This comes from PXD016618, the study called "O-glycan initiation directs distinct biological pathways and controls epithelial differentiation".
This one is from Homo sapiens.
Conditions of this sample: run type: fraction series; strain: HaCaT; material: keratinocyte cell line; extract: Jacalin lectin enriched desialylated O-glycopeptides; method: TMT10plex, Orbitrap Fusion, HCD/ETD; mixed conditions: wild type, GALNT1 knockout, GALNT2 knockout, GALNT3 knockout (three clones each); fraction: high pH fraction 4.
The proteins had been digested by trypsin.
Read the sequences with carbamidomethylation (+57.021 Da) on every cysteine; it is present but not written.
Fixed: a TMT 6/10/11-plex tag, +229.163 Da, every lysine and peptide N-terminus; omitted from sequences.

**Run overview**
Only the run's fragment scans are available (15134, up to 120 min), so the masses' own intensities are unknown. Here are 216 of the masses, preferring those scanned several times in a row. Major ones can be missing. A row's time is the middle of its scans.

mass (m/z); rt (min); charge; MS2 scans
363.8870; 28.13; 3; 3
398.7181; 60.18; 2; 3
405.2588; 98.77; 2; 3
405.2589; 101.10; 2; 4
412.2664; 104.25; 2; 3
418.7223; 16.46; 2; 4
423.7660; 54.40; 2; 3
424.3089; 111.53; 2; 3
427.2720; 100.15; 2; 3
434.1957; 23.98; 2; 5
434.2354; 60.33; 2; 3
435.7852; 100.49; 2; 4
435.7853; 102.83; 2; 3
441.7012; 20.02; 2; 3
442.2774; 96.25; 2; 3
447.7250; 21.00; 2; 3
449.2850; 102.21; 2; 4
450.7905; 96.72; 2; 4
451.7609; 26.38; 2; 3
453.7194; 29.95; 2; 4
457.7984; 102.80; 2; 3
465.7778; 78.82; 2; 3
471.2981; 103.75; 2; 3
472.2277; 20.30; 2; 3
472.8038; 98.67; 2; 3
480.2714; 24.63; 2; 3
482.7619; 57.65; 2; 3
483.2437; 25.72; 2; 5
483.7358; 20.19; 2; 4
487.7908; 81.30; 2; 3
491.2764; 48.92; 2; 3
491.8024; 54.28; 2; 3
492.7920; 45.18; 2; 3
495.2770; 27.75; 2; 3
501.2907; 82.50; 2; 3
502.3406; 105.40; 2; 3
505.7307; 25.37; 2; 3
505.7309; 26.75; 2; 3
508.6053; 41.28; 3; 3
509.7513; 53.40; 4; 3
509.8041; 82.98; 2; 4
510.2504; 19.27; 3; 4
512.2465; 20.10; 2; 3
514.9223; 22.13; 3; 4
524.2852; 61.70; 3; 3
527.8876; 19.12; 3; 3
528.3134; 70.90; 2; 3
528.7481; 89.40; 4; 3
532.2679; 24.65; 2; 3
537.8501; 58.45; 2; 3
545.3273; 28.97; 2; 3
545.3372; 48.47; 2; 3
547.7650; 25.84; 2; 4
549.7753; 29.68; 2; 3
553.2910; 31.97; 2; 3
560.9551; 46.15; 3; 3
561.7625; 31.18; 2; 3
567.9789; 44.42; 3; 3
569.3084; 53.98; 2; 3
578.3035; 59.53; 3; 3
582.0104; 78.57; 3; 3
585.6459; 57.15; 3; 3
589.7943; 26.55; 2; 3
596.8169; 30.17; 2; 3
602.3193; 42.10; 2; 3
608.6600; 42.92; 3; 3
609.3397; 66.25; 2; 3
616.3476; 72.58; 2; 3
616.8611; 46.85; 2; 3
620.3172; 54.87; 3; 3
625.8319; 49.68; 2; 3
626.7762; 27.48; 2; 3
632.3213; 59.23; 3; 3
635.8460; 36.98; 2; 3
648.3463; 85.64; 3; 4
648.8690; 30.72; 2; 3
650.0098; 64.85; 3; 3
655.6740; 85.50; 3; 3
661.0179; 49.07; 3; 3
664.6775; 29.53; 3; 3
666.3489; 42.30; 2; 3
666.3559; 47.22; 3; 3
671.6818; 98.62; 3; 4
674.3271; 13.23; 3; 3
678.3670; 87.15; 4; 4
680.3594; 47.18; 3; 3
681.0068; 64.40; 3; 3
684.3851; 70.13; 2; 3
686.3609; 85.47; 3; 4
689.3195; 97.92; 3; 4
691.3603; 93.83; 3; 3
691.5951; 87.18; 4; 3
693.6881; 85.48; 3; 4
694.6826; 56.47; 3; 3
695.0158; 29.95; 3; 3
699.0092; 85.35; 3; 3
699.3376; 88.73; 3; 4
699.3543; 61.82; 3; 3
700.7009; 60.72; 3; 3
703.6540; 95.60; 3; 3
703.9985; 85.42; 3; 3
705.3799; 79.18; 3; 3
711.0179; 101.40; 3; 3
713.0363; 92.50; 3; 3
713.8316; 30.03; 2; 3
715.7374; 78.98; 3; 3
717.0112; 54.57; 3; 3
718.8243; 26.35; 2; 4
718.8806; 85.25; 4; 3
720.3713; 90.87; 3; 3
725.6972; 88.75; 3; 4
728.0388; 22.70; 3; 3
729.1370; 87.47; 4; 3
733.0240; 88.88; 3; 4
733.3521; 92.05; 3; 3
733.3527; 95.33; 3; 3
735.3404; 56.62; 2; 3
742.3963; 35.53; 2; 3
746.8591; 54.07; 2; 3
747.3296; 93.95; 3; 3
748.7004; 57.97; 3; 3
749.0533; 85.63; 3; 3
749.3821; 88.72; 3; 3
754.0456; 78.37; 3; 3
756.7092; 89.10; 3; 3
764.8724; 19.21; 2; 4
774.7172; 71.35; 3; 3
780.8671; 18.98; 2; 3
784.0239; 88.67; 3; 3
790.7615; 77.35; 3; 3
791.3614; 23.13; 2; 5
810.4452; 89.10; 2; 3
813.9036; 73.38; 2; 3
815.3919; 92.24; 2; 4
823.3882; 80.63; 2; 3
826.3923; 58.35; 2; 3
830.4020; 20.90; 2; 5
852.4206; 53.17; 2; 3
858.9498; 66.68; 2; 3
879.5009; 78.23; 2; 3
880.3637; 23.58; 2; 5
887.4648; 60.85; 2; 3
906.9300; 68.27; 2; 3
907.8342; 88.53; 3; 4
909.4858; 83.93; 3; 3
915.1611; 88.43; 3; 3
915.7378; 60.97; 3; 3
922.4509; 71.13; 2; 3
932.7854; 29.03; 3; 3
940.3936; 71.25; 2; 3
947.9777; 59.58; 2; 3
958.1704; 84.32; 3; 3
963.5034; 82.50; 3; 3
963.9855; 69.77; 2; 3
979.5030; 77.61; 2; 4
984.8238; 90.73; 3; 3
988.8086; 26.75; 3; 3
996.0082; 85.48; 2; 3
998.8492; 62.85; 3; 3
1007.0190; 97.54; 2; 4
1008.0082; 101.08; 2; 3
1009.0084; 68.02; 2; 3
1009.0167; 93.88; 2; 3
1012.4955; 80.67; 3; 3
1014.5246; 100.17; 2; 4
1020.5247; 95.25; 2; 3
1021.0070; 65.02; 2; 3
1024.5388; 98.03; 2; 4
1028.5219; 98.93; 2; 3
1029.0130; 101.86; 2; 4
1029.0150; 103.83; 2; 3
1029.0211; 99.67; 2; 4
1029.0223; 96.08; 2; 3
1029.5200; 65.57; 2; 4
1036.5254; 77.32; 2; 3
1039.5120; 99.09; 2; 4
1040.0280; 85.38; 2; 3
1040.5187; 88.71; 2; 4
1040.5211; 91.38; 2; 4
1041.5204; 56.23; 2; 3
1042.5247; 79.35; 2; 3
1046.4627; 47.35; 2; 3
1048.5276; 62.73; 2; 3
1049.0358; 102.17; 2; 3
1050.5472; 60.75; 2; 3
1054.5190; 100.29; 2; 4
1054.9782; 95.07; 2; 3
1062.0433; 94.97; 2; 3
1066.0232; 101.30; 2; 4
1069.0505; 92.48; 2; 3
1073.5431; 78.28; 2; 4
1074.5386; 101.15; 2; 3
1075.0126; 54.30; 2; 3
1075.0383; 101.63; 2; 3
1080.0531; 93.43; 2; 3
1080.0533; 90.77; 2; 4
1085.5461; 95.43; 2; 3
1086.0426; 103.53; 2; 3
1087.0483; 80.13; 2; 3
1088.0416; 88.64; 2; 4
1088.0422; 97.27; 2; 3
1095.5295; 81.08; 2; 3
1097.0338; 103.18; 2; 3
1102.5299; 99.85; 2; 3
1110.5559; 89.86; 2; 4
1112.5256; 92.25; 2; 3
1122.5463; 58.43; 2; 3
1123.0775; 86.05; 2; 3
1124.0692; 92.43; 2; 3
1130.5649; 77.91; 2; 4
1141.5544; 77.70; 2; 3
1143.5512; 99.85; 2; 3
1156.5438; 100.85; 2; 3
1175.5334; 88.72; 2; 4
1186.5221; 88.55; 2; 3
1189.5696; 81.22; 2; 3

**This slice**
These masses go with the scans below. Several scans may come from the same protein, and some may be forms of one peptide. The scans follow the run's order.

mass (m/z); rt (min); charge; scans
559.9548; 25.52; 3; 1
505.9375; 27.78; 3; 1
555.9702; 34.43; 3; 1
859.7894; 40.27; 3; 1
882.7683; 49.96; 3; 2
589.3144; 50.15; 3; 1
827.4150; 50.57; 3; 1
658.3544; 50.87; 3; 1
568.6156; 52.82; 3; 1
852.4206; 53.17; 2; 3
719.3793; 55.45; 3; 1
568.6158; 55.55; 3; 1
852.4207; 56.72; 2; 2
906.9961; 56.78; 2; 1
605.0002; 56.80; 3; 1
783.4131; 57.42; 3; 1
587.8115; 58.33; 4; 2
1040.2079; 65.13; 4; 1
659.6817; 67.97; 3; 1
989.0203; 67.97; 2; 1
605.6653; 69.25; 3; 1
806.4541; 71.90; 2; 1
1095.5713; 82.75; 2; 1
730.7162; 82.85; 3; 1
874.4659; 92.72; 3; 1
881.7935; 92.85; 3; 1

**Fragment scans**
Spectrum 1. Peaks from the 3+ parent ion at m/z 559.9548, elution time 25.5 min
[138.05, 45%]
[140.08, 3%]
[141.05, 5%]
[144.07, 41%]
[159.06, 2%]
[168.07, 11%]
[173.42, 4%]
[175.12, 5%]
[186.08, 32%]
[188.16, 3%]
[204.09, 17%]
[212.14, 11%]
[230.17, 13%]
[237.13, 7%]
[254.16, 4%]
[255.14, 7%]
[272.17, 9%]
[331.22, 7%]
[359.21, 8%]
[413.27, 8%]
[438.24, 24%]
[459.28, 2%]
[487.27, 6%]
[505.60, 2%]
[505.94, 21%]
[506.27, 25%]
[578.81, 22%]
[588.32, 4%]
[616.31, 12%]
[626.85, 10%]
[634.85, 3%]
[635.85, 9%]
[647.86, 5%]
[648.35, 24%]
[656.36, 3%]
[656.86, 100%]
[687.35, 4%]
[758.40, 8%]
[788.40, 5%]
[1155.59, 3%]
Putative peptide: EQEAT[+365.1322]PRPR (confidence 90%)
Ion assignments:
Y0^2: 656.86
HexNAc fragment: 138.05
HexNAc fragment: 144.07
HexNAc-H2O: 186.08
Y1^3 13C: 506.27
Y0^3: 438.24
Y1^3: 505.94
HexNAc: 204.09
tag ion: 230.17
b3: 616.31
HexNAc-2H2O: 168.07
y2: 272.17
Y1^2: 758.40
b1: 359.21
a1: 331.22
y2-NH3: 255.14
b2: 487.27
b5: 788.40
y1: 175.12
y2-H2O: 254.16
b4: 687.35
a3: 588.32
a2: 459.28

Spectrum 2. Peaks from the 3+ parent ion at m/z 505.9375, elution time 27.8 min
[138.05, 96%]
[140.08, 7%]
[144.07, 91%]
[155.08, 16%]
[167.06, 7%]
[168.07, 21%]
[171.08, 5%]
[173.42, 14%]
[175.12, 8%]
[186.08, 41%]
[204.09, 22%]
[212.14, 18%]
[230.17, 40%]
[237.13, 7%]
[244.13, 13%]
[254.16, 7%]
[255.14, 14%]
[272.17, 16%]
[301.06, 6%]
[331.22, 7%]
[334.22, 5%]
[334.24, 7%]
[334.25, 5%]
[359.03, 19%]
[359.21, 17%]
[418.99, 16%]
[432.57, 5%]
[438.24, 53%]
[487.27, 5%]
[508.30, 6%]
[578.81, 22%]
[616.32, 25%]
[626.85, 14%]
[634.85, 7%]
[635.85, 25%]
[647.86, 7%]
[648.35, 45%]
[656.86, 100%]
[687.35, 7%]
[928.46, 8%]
Putative peptide: EQEAT[+203.0794]PRPR (confidence 90%)
Ion assignments:
Y0^2: 656.86
HexNAc fragment: 138.05
HexNAc fragment: 144.07
Y0^3: 438.24
HexNAc-H2O: 186.08
tag ion: 230.17
b3: 616.32
HexNAc: 204.09
HexNAc-2H2O: 168.07
b1: 359.21
y2: 272.17
y2-NH3: 255.14
y1: 175.12
y2-H2O: 254.16
b4: 687.35
a1: 331.22
y4-NH3: 508.30
b2: 487.27

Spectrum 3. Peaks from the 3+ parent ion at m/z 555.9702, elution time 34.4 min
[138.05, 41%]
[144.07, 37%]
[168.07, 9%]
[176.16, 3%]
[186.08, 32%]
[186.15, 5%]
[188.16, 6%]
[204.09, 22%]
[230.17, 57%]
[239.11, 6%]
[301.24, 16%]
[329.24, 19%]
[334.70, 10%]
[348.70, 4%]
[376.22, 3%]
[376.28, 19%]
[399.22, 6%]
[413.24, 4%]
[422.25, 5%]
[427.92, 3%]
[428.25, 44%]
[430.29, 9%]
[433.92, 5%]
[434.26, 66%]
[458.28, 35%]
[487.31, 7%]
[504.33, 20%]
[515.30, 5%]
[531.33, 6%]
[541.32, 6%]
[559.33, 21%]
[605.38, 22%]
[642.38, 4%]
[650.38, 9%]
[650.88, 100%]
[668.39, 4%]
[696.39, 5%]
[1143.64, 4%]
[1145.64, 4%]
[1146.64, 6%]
Putative peptide: VETHTQK with O-linked sugar of composition HexNAc1Hex1 (+365.132 Da); the site is not settled (confidence 90%)
Ion assignments:
Y0^2: 650.88
Y0^3: 434.26
tag ion: 230.17
HexNAc fragment: 138.05
HexNAc fragment: 144.07
b2: 458.28
HexNAc-H2O: 186.08
HexNAc: 204.09
y3: 605.38
b3: 559.33
y2: 504.33
y1: 376.28
b1: 329.24
a1: 301.24
HexNAc-2H2O: 168.07
a2: 430.29
y2-NH3: 487.31
internal TH: 239.11
a3: 531.33
b3-H2O: 541.32
b5^2: 399.22
b4: 696.39
y5^2: 422.25
b4^2: 348.70
y5-H2O^2: 413.24
a4: 668.39

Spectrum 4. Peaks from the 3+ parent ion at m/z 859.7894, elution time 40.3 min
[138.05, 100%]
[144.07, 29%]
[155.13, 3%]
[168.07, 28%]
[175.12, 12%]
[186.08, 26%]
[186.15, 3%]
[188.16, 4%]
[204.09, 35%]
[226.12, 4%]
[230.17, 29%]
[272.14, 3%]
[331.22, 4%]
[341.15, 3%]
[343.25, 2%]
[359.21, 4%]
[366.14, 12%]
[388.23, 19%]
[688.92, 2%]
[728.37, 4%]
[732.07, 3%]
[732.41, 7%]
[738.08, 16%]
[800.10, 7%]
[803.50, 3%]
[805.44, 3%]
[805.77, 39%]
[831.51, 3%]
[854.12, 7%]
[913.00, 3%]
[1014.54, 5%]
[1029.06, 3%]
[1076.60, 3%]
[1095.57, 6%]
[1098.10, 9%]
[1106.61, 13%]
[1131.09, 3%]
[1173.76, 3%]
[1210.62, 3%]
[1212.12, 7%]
Putative peptide: unidentified

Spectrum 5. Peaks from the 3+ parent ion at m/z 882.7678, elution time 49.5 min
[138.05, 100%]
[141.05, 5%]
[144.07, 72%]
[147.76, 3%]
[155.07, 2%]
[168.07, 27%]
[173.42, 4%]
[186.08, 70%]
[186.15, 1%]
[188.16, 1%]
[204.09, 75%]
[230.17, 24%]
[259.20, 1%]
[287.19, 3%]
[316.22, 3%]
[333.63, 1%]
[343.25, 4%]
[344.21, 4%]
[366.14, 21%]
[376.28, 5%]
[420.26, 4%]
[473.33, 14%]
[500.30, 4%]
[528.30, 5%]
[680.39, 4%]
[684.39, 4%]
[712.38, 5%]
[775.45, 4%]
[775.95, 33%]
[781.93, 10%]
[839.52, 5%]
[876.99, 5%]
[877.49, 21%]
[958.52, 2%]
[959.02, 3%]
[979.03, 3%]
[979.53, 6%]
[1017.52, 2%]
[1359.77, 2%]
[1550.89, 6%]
Putative peptide: GGPSPSPPTAPK + O-linked sugar of composition HexNAc3Hex3 (+1095.397 Da) (site open) (confidence 90%)
Ion assignments:
HexNAc fragment: 138.05
HexNAc: 204.09
HexNAc fragment: 144.07
HexNAc-H2O: 186.08
Y0^2: 775.95
HexNAc-2H2O: 168.07
tag ion: 230.17
Y1^2: 877.49
HexHexNAc: 366.14
y2: 473.33
Y0: 1550.89
y6: 839.52
y1: 376.28
b4: 528.30
b6: 712.38
b2: 344.21
y6^2: 420.26
a6: 684.39
a4: 500.30
a2: 316.22
b1: 287.19
a1: 259.20

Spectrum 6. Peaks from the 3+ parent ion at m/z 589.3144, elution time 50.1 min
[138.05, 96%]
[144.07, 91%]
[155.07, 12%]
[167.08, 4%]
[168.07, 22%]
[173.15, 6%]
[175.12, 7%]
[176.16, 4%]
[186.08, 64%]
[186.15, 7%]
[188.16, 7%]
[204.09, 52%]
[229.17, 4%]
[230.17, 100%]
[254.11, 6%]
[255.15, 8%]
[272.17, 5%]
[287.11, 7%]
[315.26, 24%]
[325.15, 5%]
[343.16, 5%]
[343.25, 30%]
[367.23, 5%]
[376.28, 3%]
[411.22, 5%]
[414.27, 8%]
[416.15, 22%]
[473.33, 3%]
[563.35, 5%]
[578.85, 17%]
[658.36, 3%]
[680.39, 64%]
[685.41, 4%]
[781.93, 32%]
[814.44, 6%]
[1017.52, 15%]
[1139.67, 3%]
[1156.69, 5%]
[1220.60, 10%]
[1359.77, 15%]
Putative peptide: LPSSAVTPR plus O-linked sugar of composition HexNAc3 (+609.238 Da), site not determined (confidence 90%)
Ion assignments:
tag ion: 230.17
HexNAc fragment: 138.05
HexNAc fragment: 144.07
Y1^2: 680.39
HexNAc-H2O: 186.08
HexNAc: 204.09
b1: 343.25
a1: 315.26
HexNAc-2H2O: 168.07
Y0^2: 578.85
Y1: 1359.77
y2-NH3: 255.15
y1: 175.12
y8: 814.44
internal PSSA: 343.16
Y0: 1156.69
y2: 272.17
b5: 685.41

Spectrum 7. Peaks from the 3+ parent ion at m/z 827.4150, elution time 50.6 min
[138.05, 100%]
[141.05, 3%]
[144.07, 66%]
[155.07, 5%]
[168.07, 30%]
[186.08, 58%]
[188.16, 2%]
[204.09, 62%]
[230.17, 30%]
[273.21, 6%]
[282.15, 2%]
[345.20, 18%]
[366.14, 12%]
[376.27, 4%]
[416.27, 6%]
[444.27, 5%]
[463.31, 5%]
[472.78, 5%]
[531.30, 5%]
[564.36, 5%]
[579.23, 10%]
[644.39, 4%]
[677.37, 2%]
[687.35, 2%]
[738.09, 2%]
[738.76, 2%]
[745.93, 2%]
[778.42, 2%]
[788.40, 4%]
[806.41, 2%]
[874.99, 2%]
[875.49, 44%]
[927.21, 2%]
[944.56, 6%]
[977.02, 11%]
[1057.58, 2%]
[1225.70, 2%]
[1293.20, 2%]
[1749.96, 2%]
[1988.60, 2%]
Putative peptide: DVSSSTPPSVTSK plus O-linked sugar of composition HexNAc2Hex2 (+730.264 Da), site not determined (confidence 90%)
Ion assignments:
HexNAc fragment: 138.05
HexNAc fragment: 144.07
HexNAc: 204.09
HexNAc-H2O: 186.08
Y0^2: 875.49
tag ion: 230.17
HexNAc-2H2O: 168.07
b1: 345.20
HexHexNAc: 366.14
Y1^2: 977.02
a2: 416.27
y7: 944.56
y2: 463.31
y3: 564.36
y7^2: 472.78
b3: 531.30
b2: 444.27
y1: 376.27
b6-H2O: 788.40
b6: 806.41
internal PPS: 282.15
a6: 778.42
b5-H2O: 687.35
Y0: 1749.96

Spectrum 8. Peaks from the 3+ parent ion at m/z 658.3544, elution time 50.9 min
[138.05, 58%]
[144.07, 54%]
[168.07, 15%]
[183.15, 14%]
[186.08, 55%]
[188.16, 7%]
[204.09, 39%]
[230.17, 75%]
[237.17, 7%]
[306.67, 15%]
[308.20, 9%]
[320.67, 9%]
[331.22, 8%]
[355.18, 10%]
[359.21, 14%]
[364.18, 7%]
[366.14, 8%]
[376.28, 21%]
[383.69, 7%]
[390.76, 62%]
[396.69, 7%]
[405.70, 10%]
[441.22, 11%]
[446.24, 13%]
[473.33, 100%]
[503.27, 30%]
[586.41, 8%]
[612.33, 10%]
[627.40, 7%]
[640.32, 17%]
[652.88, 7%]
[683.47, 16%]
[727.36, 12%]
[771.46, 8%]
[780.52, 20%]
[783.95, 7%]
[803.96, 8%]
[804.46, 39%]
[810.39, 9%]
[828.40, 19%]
Putative peptide: ESGHSTPPLPK + O-linked sugar of composition HexNAc1Hex1 (+365.132 Da) (site open) (confidence 90%)
Ion assignments:
y2: 473.33
tag ion: 230.17
y5^2: 390.76
HexNAc fragment: 138.05
HexNAc-H2O: 186.08
HexNAc fragment: 144.07
HexNAc: 204.09
Y0^2: 804.46
b3: 503.27
y1: 376.28
y5: 780.52
b6: 828.40
b4: 640.32
y4: 683.47
HexNAc-2H2O: 168.07
b1: 359.21
b2: 446.24
b5: 727.36
b5-H2O^2: 355.18
b6-H2O^2: 405.70
a4: 612.33
b6-H2O: 810.39
b4^2: 320.67
internal PPL: 308.20
HexHexNAc: 366.14
a1: 331.22
y3: 586.41
b5^2: 364.18
y2^2: 237.17

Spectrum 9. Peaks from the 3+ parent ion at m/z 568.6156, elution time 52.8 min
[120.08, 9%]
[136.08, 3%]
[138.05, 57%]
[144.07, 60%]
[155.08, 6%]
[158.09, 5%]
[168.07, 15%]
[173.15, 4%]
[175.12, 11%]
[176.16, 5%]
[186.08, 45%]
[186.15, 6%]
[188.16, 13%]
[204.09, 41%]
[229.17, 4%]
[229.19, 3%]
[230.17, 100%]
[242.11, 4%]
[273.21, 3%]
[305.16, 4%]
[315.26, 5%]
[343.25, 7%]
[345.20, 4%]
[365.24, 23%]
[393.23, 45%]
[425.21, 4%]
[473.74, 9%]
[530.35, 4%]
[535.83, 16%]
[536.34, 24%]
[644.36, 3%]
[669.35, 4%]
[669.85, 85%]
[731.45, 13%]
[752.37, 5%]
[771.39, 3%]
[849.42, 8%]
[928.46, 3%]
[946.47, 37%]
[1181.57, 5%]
Putative peptide: YPPGSSQAFR and O-linked sugar of composition HexNAc1Hex1 (+365.132 Da), position not fixed by the fragments (confidence 90%)
Ion assignments:
tag ion: 230.17
Y0^2: 669.85
HexNAc fragment: 144.07
HexNAc fragment: 138.05
HexNAc-H2O: 186.08
b1: 393.23
HexNAc: 204.09
b7: 946.47
a1: 365.24
HexNAc-2H2O: 168.07
y1: 175.12
y9^2: 473.74
imm(F): 120.08
y8: 849.42
internal PG: 155.08
y7: 752.37
y1-NH3: 158.09
y2-NH3: 305.16
y8^2: 425.21
internal PGS: 242.11
b4: 644.36
imm(Y): 136.08
Y1^2: 771.39

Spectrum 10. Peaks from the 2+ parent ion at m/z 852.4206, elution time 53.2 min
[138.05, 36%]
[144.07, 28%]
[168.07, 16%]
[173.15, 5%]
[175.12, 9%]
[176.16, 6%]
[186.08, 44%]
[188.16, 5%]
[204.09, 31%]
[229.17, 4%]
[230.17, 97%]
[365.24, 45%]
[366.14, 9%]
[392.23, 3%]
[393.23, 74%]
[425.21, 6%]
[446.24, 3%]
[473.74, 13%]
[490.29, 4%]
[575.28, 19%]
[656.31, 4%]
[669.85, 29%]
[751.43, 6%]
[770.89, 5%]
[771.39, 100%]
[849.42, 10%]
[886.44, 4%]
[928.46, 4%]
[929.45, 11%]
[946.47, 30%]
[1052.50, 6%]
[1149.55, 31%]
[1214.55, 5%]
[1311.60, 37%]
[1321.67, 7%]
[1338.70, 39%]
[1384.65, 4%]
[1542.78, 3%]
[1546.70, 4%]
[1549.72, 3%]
Putative peptide: YPPGSSQAFR + O-linked sugar of composition HexNAc1Hex1 (+365.132 Da) (site open) (confidence 90%)
Ion assignments:
Y1^2: 771.39
tag ion: 230.17
b1: 393.23
a1: 365.24
HexNAc-H2O: 186.08
Y0: 1338.70
HexNAc fragment: 138.05
HexNAc: 204.09
b7: 946.47
Y0^2: 669.85
HexNAc fragment: 144.07
HexNAc-2H2O: 168.07
y9^2: 473.74
y8: 849.42
HexHexNAc: 366.14
y1: 175.12
y8^2: 425.21
b2: 490.29

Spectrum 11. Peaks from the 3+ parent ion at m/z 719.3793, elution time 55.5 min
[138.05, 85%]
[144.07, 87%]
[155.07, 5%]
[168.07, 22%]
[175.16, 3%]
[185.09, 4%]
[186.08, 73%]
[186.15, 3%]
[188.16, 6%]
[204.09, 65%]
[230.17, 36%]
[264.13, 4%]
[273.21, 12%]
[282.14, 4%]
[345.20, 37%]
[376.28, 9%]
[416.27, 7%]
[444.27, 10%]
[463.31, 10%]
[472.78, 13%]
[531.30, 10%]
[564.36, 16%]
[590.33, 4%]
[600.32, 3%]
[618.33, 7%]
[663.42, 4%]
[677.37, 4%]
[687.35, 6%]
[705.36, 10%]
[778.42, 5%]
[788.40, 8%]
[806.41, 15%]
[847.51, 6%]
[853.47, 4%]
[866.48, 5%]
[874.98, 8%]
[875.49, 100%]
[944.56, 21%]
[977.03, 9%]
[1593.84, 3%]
Putative peptide: DVSSSTPPSVTSK with O-linked sugar of composition HexNAc2 (+406.159 Da) (unlocalised) (confidence 90%)
Ion assignments:
Y0^2: 875.49
HexNAc fragment: 144.07
HexNAc fragment: 138.05
HexNAc-H2O: 186.08
HexNAc: 204.09
b1: 345.20
tag ion: 230.17
HexNAc-2H2O: 168.07
y7: 944.56
y3: 564.36
b6: 806.41
y7^2: 472.78
b3: 531.30
b5: 705.36
b2: 444.27
y2: 463.31
y1: 376.28
Y1^2: 977.03
b6-H2O: 788.40
b4: 618.33
a2: 416.27
b5-H2O: 687.35
y6: 847.51
a6: 778.42
y4: 663.42
a4: 590.33
internal PPS: 282.14
internal PS: 185.09
internal PPS-H2O: 264.13
a5: 677.37
b4-H2O: 600.32

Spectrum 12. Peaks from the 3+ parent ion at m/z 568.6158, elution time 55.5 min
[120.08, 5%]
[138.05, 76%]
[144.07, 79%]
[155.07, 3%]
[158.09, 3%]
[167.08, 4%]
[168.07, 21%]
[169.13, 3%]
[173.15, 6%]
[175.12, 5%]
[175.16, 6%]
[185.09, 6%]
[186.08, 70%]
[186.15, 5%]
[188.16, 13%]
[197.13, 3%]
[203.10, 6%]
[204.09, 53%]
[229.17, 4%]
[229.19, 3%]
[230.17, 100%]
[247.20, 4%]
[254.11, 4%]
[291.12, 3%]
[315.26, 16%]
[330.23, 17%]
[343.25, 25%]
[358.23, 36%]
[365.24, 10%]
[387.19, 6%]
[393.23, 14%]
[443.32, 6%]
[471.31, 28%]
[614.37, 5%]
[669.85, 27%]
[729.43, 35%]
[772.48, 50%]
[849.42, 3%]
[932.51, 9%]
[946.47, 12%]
Putative peptide: YPPGSSQAFR + O-linked sugar of composition HexNAc1Hex1 (+365.132 Da) (site open) (confidence 90%)
Ion assignments:
tag ion: 230.17
HexNAc fragment: 144.07
HexNAc fragment: 138.05
HexNAc-H2O: 186.08
HexNAc: 204.09
Y0^2: 669.85
HexNAc-2H2O: 168.07
b1: 393.23
b7: 946.47
a1: 365.24
y1: 175.12
imm(F): 120.08
y1-NH3: 158.09
y8: 849.42

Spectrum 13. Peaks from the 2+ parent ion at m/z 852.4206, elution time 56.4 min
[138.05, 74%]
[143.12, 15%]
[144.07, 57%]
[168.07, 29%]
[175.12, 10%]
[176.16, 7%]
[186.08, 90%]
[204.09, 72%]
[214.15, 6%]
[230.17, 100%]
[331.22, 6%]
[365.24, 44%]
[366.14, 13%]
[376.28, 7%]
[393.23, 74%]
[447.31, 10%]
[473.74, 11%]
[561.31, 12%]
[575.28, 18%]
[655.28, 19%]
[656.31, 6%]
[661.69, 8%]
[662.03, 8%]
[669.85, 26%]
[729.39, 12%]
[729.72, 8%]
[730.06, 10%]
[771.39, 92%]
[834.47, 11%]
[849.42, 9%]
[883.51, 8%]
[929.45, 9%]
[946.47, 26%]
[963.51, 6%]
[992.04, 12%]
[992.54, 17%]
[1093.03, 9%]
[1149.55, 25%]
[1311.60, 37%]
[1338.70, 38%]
Putative peptide: YPPGSSQAFR + O-linked sugar of composition HexNAc1Hex1 (+365.132 Da) (site open) (confidence 90%)
Ion assignments:
tag ion: 230.17
Y1^2: 771.39
HexNAc-H2O: 186.08
HexNAc fragment: 138.05
b1: 393.23
HexNAc: 204.09
HexNAc fragment: 144.07
a1: 365.24
Y0: 1338.70
HexNAc-2H2O: 168.07
b7: 946.47
Y0^2: 669.85
HexHexNAc: 366.14
y9^2: 473.74
y1: 175.12
y8: 849.42
b7-NH3: 929.45

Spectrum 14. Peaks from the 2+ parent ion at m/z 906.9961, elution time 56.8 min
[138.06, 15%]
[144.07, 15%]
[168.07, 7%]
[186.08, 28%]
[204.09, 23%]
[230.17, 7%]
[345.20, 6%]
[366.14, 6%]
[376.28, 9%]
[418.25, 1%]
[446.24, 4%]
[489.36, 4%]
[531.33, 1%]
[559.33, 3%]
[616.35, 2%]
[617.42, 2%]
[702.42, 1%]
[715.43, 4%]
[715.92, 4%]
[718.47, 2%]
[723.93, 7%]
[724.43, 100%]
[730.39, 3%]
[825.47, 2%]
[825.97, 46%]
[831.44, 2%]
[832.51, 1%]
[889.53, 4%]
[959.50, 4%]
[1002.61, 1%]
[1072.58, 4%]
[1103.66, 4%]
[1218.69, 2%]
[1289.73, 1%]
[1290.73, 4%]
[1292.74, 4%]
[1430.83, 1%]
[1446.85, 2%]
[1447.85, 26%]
Putative peptide: DTLGNTQIK, carrying O-linked sugar of composition HexNAc1Hex1 (+365.132 Da) at an undetermined site (confidence 90%)
Ion assignments:
Y0^2: 724.43
Y1^2: 825.97
HexNAc-H2O: 186.08
Y0: 1447.85
HexNAc: 204.09
HexNAc fragment: 138.06
HexNAc fragment: 144.07
y1: 376.28
HexNAc-2H2O: 168.07
tag ion: 230.17
HexHexNAc: 366.14
b1: 345.20
b7: 959.50
b2: 446.24
y6: 889.53
y8: 1103.66
b8: 1072.58
y2: 489.36
b3: 559.33
b5: 730.39
y3: 617.42
y4: 718.47
b4: 616.35
b6: 831.44
y7: 1002.61
a3: 531.33
a2: 418.25
y5: 832.51

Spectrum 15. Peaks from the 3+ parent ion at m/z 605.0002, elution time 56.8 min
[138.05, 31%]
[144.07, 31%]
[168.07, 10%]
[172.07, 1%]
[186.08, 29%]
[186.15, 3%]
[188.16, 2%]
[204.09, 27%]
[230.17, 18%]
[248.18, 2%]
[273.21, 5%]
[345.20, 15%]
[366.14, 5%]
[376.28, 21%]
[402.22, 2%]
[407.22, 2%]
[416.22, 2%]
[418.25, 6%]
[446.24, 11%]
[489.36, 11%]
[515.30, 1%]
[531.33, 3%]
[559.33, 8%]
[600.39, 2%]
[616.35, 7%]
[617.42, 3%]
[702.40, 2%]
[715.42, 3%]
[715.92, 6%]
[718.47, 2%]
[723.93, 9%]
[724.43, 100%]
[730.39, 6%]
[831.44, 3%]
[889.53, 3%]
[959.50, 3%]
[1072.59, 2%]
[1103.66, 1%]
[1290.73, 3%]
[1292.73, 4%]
Putative peptide: DTLGNTQIK, carrying O-linked sugar of composition HexNAc1Hex1 (+365.132 Da) at an undetermined site (confidence 90%)
Ion assignments:
Y0^2: 724.43
HexNAc fragment: 144.07
HexNAc fragment: 138.05
HexNAc-H2O: 186.08
HexNAc: 204.09
y1: 376.28
tag ion: 230.17
b1: 345.20
b2: 446.24
y2: 489.36
HexNAc-2H2O: 168.07
b3: 559.33
b4: 616.35
a2: 418.25
b5: 730.39
HexHexNAc: 366.14
a3: 531.33
y6: 889.53
b7: 959.50
y3: 617.42
b6: 831.44
y3-NH3: 600.39
b8: 1072.59
y4: 718.47
a5: 702.40
y8: 1103.66
internal GN: 172.07

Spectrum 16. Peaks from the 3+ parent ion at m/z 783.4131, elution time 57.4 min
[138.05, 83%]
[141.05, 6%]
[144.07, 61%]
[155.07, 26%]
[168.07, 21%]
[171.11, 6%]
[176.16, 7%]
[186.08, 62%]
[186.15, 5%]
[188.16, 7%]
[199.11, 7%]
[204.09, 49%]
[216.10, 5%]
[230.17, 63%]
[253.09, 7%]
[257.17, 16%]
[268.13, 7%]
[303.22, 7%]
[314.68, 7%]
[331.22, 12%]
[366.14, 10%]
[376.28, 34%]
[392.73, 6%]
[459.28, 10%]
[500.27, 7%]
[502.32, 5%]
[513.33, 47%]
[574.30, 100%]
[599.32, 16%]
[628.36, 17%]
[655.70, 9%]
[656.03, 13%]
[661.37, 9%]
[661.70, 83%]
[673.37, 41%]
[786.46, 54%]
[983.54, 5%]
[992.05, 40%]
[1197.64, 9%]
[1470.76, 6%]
Putative peptide: TQDVLPTSQGVDHK and O-linked sugar of composition HexNAc1Hex1 (+365.132 Da), position not fixed by the fragments (confidence 90%)
Ion assignments:
b3: 574.30
HexNAc fragment: 138.05
Y0^3: 661.70
tag ion: 230.17
HexNAc-H2O: 186.08
HexNAc fragment: 144.07
b5: 786.46
HexNAc: 204.09
y2: 513.33
b4: 673.37
Y0^2: 992.05
y1: 376.28
HexNAc-2H2O: 168.07
y3: 628.36
y9^2: 599.32
y2^2: 257.17
b1: 331.22
HexHexNAc: 366.14
b2: 459.28
y9: 1197.64
y3^2: 314.68
y7^2: 500.27
internal DH: 253.09
a1: 303.22
internal PT: 199.11
b12: 1470.76
internal PT-CO: 171.11
y5^2: 392.73
internal SQ: 216.10

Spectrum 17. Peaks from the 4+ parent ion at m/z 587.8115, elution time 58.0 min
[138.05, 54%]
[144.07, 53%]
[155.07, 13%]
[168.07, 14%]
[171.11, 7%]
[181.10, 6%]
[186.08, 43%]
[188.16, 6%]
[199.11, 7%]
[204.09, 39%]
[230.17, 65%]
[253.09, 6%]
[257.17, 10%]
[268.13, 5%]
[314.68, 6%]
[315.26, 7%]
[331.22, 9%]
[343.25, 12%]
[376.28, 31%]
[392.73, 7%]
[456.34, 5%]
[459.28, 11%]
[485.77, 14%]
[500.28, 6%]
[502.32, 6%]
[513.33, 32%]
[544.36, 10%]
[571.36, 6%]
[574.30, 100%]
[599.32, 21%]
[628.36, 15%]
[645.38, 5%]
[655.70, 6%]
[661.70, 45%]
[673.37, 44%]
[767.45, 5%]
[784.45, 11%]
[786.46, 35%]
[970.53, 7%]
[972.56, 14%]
Putative peptide: TQDVLPTSQGVDHK plus O-linked sugar of composition HexNAc1Hex1 (+365.132 Da), site not determined (confidence 90%)
Ion assignments:
b3: 574.30
tag ion: 230.17
HexNAc fragment: 138.05
HexNAc fragment: 144.07
Y0^3: 661.70
b4: 673.37
HexNAc-H2O: 186.08
HexNAc: 204.09
b5: 786.46
y2: 513.33
y1: 376.28
y9^2: 599.32
y3: 628.36
HexNAc-2H2O: 168.07
y5: 784.45
b2: 459.28
y2^2: 257.17
b1: 331.22
internal PT-CO: 171.11
y5^2: 392.73
internal PT: 199.11
y7^2: 500.28
y3^2: 314.68
internal PT-H2O: 181.10
internal DH: 253.09
a4: 645.38

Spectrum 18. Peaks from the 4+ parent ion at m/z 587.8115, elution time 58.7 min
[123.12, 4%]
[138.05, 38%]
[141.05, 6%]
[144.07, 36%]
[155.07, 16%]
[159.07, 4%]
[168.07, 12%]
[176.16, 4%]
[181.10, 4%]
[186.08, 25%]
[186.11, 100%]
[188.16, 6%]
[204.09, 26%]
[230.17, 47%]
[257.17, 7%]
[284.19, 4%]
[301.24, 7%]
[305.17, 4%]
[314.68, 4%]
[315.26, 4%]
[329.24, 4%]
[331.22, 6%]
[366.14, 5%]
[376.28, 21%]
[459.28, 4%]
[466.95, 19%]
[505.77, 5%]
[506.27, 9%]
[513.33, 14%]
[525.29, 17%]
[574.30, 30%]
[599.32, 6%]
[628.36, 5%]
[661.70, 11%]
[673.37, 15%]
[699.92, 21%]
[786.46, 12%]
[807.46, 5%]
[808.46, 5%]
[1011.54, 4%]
Putative peptide: TQDVLPTSQGVDHK, carrying O-linked sugar of composition HexNAc1Hex1 (+365.132 Da) at an undetermined site (confidence 90%)
Ion assignments:
tag ion: 230.17
HexNAc fragment: 138.05
HexNAc fragment: 144.07
b3: 574.30
HexNAc: 204.09
HexNAc-H2O: 186.08
y1: 376.28
b4: 673.37
y2: 513.33
HexNAc-2H2O: 168.07
b5: 786.46
Y0^3: 661.70
y2^2: 257.17
y9^2: 599.32
b1: 331.22
y3: 628.36
HexHexNAc: 366.14
y3^2: 314.68
b2: 459.28

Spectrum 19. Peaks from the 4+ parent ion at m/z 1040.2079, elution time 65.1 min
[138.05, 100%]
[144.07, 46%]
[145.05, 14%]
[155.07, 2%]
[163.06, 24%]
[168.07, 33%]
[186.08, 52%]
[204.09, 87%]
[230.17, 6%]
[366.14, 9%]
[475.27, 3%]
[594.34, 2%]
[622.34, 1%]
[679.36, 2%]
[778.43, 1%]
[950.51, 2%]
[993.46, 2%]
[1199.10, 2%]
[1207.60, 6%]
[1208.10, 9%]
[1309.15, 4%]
Putative peptide: TGSFGVTAVTVGDSNSNVN[+1946.6873]R (confidence 90%)
Ion assignments:
HexNAc fragment: 138.05
HexNAc: 204.09
HexNAc-H2O: 186.08
HexNAc fragment: 144.07
HexNAc-2H2O: 168.07
Y1^2 13C: 1208.10
HexHexNAc: 366.14
tag ion: 230.17
Y1^2: 1207.60
Y2^2: 1309.15
b3: 475.27
b5: 679.36
b8: 950.51
a4: 594.34
b6: 778.43
b4: 622.34

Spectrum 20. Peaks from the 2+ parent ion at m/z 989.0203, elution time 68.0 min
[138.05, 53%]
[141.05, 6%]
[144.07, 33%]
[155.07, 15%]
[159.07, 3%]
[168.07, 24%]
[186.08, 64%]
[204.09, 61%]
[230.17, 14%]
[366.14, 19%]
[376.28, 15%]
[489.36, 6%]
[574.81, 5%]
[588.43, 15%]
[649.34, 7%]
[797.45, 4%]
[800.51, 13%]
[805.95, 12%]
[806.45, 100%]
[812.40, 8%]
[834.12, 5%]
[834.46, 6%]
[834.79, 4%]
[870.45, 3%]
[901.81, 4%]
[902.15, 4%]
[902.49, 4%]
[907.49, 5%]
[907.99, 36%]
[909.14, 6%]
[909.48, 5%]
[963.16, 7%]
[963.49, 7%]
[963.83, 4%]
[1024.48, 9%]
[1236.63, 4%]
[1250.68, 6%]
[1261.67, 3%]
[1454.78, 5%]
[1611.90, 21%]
Putative peptide: SSGTSYPDVLK plus O-linked sugar of composition HexNAc1Hex1 (+365.132 Da), site not determined (confidence 90%)
Ion assignments:
Y0^2: 806.45
HexNAc-H2O: 186.08
HexNAc: 204.09
HexNAc fragment: 138.05
Y1^2: 907.99
HexNAc fragment: 144.07
HexNAc-2H2O: 168.07
Y0: 1611.90
HexHexNAc: 366.14
y1: 376.28
y3: 588.43
tag ion: 230.17
y5: 800.51
b8: 1024.48
b6: 812.40
b5: 649.34
y2: 489.36
b10: 1236.63

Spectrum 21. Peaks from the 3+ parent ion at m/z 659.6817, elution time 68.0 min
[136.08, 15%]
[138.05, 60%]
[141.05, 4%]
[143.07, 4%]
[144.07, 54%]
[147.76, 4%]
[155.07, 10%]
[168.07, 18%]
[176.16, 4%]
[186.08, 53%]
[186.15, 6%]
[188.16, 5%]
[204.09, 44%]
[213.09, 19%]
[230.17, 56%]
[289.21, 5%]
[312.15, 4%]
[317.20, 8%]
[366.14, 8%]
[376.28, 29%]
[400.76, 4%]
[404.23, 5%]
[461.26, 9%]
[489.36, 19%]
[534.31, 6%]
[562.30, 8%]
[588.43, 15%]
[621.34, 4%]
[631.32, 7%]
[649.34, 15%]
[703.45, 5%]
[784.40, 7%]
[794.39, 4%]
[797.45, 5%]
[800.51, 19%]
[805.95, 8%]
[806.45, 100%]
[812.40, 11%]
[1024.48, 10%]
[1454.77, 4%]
Putative peptide: SSGTSYPDVLK + O-linked sugar of composition HexNAc1Hex1 (+365.132 Da) (site open) (confidence 90%)
Ion assignments:
Y0^2: 806.45
HexNAc fragment: 138.05
tag ion: 230.17
HexNAc fragment: 144.07
HexNAc-H2O: 186.08
HexNAc: 204.09
y1: 376.28
internal PD: 213.09
y2: 489.36
y5: 800.51
HexNAc-2H2O: 168.07
imm(Y): 136.08
y3: 588.43
b5: 649.34
b6: 812.40
b8: 1024.48
b3: 461.26
b1: 317.20
b4: 562.30
HexHexNAc: 366.14
a6: 784.40
b5-H2O: 631.32
a4: 534.31
y4: 703.45
a1: 289.21
b2: 404.23
b6-H2O: 794.39
y5^2: 400.76
internal PDV: 312.15
a5: 621.34

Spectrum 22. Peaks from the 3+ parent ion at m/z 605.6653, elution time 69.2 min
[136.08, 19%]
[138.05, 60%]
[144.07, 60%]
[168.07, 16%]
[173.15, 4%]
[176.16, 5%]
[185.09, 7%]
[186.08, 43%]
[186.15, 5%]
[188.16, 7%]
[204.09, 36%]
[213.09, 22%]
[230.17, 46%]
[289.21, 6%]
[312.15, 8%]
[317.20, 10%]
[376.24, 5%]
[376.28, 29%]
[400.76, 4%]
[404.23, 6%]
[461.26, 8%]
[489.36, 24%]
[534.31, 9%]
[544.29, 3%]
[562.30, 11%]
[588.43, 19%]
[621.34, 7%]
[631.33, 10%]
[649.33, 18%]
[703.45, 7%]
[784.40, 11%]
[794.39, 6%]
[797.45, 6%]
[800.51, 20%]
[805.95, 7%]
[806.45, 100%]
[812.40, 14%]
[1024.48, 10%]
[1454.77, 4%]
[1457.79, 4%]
Putative peptide: SSGTSYPDVLK, carrying O-linked sugar of composition HexNAc1 (+203.079 Da) at an undetermined site (confidence 90%)
Ion assignments:
Y0^2: 806.45
HexNAc fragment: 144.07
HexNAc fragment: 138.05
tag ion: 230.17
HexNAc-H2O: 186.08
HexNAc: 204.09
y1: 376.28
y2: 489.36
internal PD: 213.09
y5: 800.51
imm(Y): 136.08
y3: 588.43
b5: 649.33
HexNAc-2H2O: 168.07
b6: 812.40
b4: 562.30
a6: 784.40
b5-H2O: 631.33
b8: 1024.48
b1: 317.20
a4: 534.31
b3: 461.26
internal PDV: 312.15
a5: 621.34
internal PD-CO: 185.09
y4: 703.45
b2: 404.23
a1: 289.21
b6-H2O: 794.39
a2: 376.24
y5^2: 400.76
b4-H2O: 544.29

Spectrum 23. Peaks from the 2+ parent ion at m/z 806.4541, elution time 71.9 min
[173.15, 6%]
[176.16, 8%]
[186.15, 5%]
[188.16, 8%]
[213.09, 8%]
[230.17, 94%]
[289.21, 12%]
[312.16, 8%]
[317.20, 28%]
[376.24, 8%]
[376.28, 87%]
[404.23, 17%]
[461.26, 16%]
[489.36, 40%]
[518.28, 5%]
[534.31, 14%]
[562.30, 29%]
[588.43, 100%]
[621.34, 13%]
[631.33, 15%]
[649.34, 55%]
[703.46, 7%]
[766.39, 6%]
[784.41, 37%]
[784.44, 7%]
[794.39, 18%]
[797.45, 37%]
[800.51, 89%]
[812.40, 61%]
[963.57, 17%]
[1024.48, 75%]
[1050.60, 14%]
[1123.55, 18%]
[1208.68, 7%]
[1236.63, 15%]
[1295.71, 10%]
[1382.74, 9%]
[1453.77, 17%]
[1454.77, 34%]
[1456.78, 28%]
Putative peptide: SSGTSYPDVLK (confidence 99%)
Ion assignments:
y3: 588.43
tag ion: 230.17
y5: 800.51
y1: 376.28
b8: 1024.48
b6: 812.40
b5: 649.34
y2: 489.36
precursor-H2O^2: 797.45
a6: 784.41
b4: 562.30
b1: 317.20
b6-H2O: 794.39
b9: 1123.55
b2: 404.23
y6: 963.57
b3: 461.26
b5-H2O: 631.33
b10: 1236.63
y7: 1050.60
a4: 534.31
a5: 621.34
a1: 289.21
y10: 1295.71
internal PDV: 312.16
a2: 376.24
internal PD: 213.09
y4: 703.46
y9: 1208.68

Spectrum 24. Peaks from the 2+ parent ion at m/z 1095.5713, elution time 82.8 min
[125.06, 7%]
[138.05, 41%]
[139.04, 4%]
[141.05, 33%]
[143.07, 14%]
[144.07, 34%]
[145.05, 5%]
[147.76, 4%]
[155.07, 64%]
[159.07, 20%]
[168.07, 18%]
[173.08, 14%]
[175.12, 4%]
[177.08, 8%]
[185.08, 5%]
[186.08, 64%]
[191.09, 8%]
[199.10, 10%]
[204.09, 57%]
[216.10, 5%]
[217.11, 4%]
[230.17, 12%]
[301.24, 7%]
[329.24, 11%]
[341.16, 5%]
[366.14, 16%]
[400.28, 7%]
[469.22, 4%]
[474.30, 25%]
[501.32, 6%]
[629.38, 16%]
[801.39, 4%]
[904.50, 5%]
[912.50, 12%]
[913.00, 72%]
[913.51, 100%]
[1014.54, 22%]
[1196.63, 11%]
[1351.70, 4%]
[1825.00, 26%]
Putative peptide: VATQPADNPLDVLSR, carrying O-linked sugar of composition HexNAc1Hex1 (+365.132 Da) at an undetermined site (confidence 90%)
Ion assignments:
y8: 913.51
Y0^2: 913.00
HexNAc-H2O: 186.08
HexNAc: 204.09
HexNAc fragment: 138.05
HexNAc fragment: 144.07
Y0: 1825.00
y4: 474.30
Y1^2: 1014.54
HexNAc-2H2O: 168.07
b4: 629.38
HexHexNAc: 366.14
tag ion: 230.17
b7: 912.50
b1: 329.24
y11: 1196.63
a1: 301.24
b2: 400.28
b3: 501.32
b11: 1351.70
y1: 175.12

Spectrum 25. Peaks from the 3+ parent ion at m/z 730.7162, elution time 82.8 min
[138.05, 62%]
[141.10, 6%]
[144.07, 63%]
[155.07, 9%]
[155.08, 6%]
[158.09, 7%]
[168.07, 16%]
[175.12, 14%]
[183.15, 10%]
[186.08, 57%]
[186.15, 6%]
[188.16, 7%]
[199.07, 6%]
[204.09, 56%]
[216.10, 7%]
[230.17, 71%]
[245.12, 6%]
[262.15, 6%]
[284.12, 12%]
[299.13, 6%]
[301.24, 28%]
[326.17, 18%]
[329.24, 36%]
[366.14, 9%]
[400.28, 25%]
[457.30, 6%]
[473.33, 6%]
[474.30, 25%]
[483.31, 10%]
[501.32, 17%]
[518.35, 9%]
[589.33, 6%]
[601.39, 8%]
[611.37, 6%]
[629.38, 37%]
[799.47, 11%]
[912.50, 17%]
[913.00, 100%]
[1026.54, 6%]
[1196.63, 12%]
Putative peptide: VATQPADNPLDVLSR plus O-linked sugar of composition HexNAc1Hex1 (+365.132 Da), site not determined (confidence 90%)
Ion assignments:
Y0^2: 913.00
tag ion: 230.17
HexNAc fragment: 144.07
HexNAc fragment: 138.05
HexNAc-H2O: 186.08
HexNAc: 204.09
b4: 629.38
b1: 329.24
a1: 301.24
y4: 474.30
b2: 400.28
internal PLD: 326.17
b7: 912.50
b3: 501.32
HexNAc-2H2O: 168.07
y1: 175.12
y11: 1196.63
internal PAD: 284.12
y7: 799.47
b3-H2O: 483.31
HexHexNAc: 366.14
a4: 601.39
y1-NH3: 158.09
y5: 589.33
b4-H2O: 611.37
a3: 473.33
b8: 1026.54
y2-NH3: 245.12
y2: 262.15

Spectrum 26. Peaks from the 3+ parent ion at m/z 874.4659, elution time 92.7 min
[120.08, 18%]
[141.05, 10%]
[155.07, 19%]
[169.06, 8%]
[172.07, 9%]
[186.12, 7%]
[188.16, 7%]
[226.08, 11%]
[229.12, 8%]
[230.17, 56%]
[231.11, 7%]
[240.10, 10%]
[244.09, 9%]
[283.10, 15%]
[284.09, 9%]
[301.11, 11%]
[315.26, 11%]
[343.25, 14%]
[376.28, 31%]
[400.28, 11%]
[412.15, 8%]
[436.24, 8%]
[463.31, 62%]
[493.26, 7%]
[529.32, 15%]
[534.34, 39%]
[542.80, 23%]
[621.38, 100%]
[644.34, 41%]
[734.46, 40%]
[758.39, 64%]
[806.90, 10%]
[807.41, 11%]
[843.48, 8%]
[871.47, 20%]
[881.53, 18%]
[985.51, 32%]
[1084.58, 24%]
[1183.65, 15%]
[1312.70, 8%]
Putative peptide: LGEDNINVVEGNEQFISASK (confidence 99%)
Ion assignments:
y4: 621.38
b5: 758.39
y2: 463.31
tag ion: 230.17
b4: 644.34
y5: 734.46
y3: 534.34
b7: 985.51
y1: 376.28
b8: 1084.58
b6: 871.47
imm(F): 120.08
y6: 881.53
b3: 529.32
b9: 1183.65
internal EGN-H2O: 283.10
b1: 343.25
internal EGN: 301.11
b2: 400.28
internal NE-H2O: 226.08
a1: 315.26
internal NE: 244.09
internal GN: 172.07
a6: 843.48
internal VE: 229.12
b10: 1312.70

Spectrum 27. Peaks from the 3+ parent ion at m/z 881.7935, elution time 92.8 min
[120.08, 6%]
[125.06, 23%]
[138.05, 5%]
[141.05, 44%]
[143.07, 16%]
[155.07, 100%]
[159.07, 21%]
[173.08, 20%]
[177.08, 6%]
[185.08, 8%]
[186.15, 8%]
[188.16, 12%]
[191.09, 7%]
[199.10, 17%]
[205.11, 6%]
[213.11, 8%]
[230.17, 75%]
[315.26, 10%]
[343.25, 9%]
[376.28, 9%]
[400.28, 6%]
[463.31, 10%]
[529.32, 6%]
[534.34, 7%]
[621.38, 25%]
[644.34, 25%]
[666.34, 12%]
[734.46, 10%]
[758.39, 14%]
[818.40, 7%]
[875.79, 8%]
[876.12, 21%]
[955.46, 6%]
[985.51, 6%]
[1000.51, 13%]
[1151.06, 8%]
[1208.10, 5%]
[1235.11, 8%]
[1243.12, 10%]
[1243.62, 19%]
Against scan 26, the neutral mass is about 21.98 Da heavier. Shared peaks include that scan's b4, b5, b7, y1, y2, y3, y4 and y5.
Putative peptide: LGEDNINVVEGNEQFISASK plus a sodium ion in place of a proton (+21.982 Da), site not determined (confidence 90%)
Ion assignments:
tag ion: 230.17
b4: 644.34
y4: 621.38
precursor-NH3^3: 876.12
b5: 758.39
y16^2: 1000.51
y10^2: 666.34
y5: 734.46
y2: 463.31
a1: 315.26
b1: 343.25
y1: 376.28
y19^2: 1151.06
precursor-H2O^3: 875.79
y3: 534.34
b3: 529.32
imm(F): 120.08
b7: 985.51
b2: 400.28

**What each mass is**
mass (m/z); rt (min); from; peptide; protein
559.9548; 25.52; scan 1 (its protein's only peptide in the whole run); EQEAT[+365.1322]PRPR; SDC1 (rests on one peptide)
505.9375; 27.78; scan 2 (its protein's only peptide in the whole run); EQEAT[+203.0794]PRPR; SDC1 (rests on one peptide)
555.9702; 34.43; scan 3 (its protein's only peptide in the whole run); VETHTQK, carrying O-linked sugar of composition HexNAc1Hex1 (+365.132 Da) at an undetermined site; GNPTAB (rests on one peptide)
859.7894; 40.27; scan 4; unknown; -
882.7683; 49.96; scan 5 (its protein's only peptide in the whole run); GGPSPSPPTAPK with O-linked sugar of composition HexNAc3Hex3 (+1095.397 Da) (unlocalised); PLXNB1 (rests on one peptide)
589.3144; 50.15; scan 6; LPSSAVTPR with O-linked sugar of composition HexNAc3 (+609.238 Da) (unlocalised); AGRN
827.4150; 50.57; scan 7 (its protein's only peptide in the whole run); DVSSSTPPSVTSK, carrying O-linked sugar of composition HexNAc2Hex2 (+730.264 Da) at an undetermined site; SLC39A6 (rests on one peptide)
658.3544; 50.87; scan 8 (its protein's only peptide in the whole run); ESGHSTPPLPK and O-linked sugar of composition HexNAc1Hex1 (+365.132 Da), position not fixed by the fragments; NPDC1 (rests on one peptide)
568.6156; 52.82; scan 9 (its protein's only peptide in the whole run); YPPGSSQAFR with O-linked sugar of composition HexNAc1Hex1 (+365.132 Da) (unlocalised); B4GALT3 (rests on one peptide)
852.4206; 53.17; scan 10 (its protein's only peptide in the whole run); YPPGSSQAFR with O-linked sugar of composition HexNAc1Hex1 (+365.132 Da) (unlocalised); B4GALT3 (rests on one peptide)
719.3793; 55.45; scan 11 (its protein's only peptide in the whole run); DVSSSTPPSVTSK with O-linked sugar of composition HexNAc2 (+406.159 Da) (unlocalised); SLC39A6 (rests on one peptide)
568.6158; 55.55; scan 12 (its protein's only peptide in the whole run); YPPGSSQAFR with O-linked sugar of composition HexNAc1Hex1 (+365.132 Da); the site is not settled; B4GALT3 (rests on one peptide)
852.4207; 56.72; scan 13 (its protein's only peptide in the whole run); YPPGSSQAFR with O-linked sugar of composition HexNAc1Hex1 (+365.132 Da); the site is not settled; B4GALT3 (rests on one peptide)
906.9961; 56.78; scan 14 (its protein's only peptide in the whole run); DTLGNTQIK with O-linked sugar of composition HexNAc1Hex1 (+365.132 Da); the site is not settled; FGFBP1 (rests on one peptide)
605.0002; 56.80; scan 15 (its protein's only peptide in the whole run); DTLGNTQIK + O-linked sugar of composition HexNAc1Hex1 (+365.132 Da) (site open); FGFBP1 (rests on one peptide)
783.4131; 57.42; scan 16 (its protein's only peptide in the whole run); TQDVLPTSQGVDHK with O-linked sugar of composition HexNAc1Hex1 (+365.132 Da) (unlocalised); ROBO1 (rests on one peptide)
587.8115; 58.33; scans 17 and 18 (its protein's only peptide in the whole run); TQDVLPTSQGVDHK with O-linked sugar of composition HexNAc1Hex1 (+365.132 Da); the site is not settled; ROBO1 (rests on one peptide)
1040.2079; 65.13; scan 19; TGSFGVTAVTVGDSNSNVN[+1946.6873]R; CD44
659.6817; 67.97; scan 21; SSGTSYPDVLK plus O-linked sugar of composition HexNAc1Hex1 (+365.132 Da), site not determined; PRSS1 of Bos taurus, a contaminant
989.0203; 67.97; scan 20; SSGTSYPDVLK with O-linked sugar of composition HexNAc1Hex1 (+365.132 Da); the site is not settled; PRSS1 of Bos taurus, a contaminant
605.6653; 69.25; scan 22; SSGTSYPDVLK, carrying O-linked sugar of composition HexNAc1 (+203.079 Da) at an undetermined site; PRSS1 of Bos taurus, a contaminant
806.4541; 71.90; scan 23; SSGTSYPDVLK; PRSS1 of Bos taurus, a contaminant
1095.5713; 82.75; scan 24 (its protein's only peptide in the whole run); VATQPADNPLDVLSR with O-linked sugar of composition HexNAc1Hex1 (+365.132 Da) (unlocalised); SPPL3 (rests on one peptide)
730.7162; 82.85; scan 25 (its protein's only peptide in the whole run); VATQPADNPLDVLSR with O-linked sugar of composition HexNAc1Hex1 (+365.132 Da) (unlocalised); SPPL3 (rests on one peptide)
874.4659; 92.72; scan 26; LGEDNINVVEGNEQFISASK; PRSS1 of Bos taurus, a contaminant
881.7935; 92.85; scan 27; LGEDNINVVEGNEQFISASK + a sodium ion in place of a proton (+21.982 Da) (site open); PRSS1 of Bos taurus, a contaminant

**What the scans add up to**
- Scans 20, 21, 22, 23, 26 and 27: 2 peptides of Serine protease 1 (PRSS1, P00760, Bos taurus), a common contaminant. These scans cover residues 73-92 and 149-159 of its 246 residues.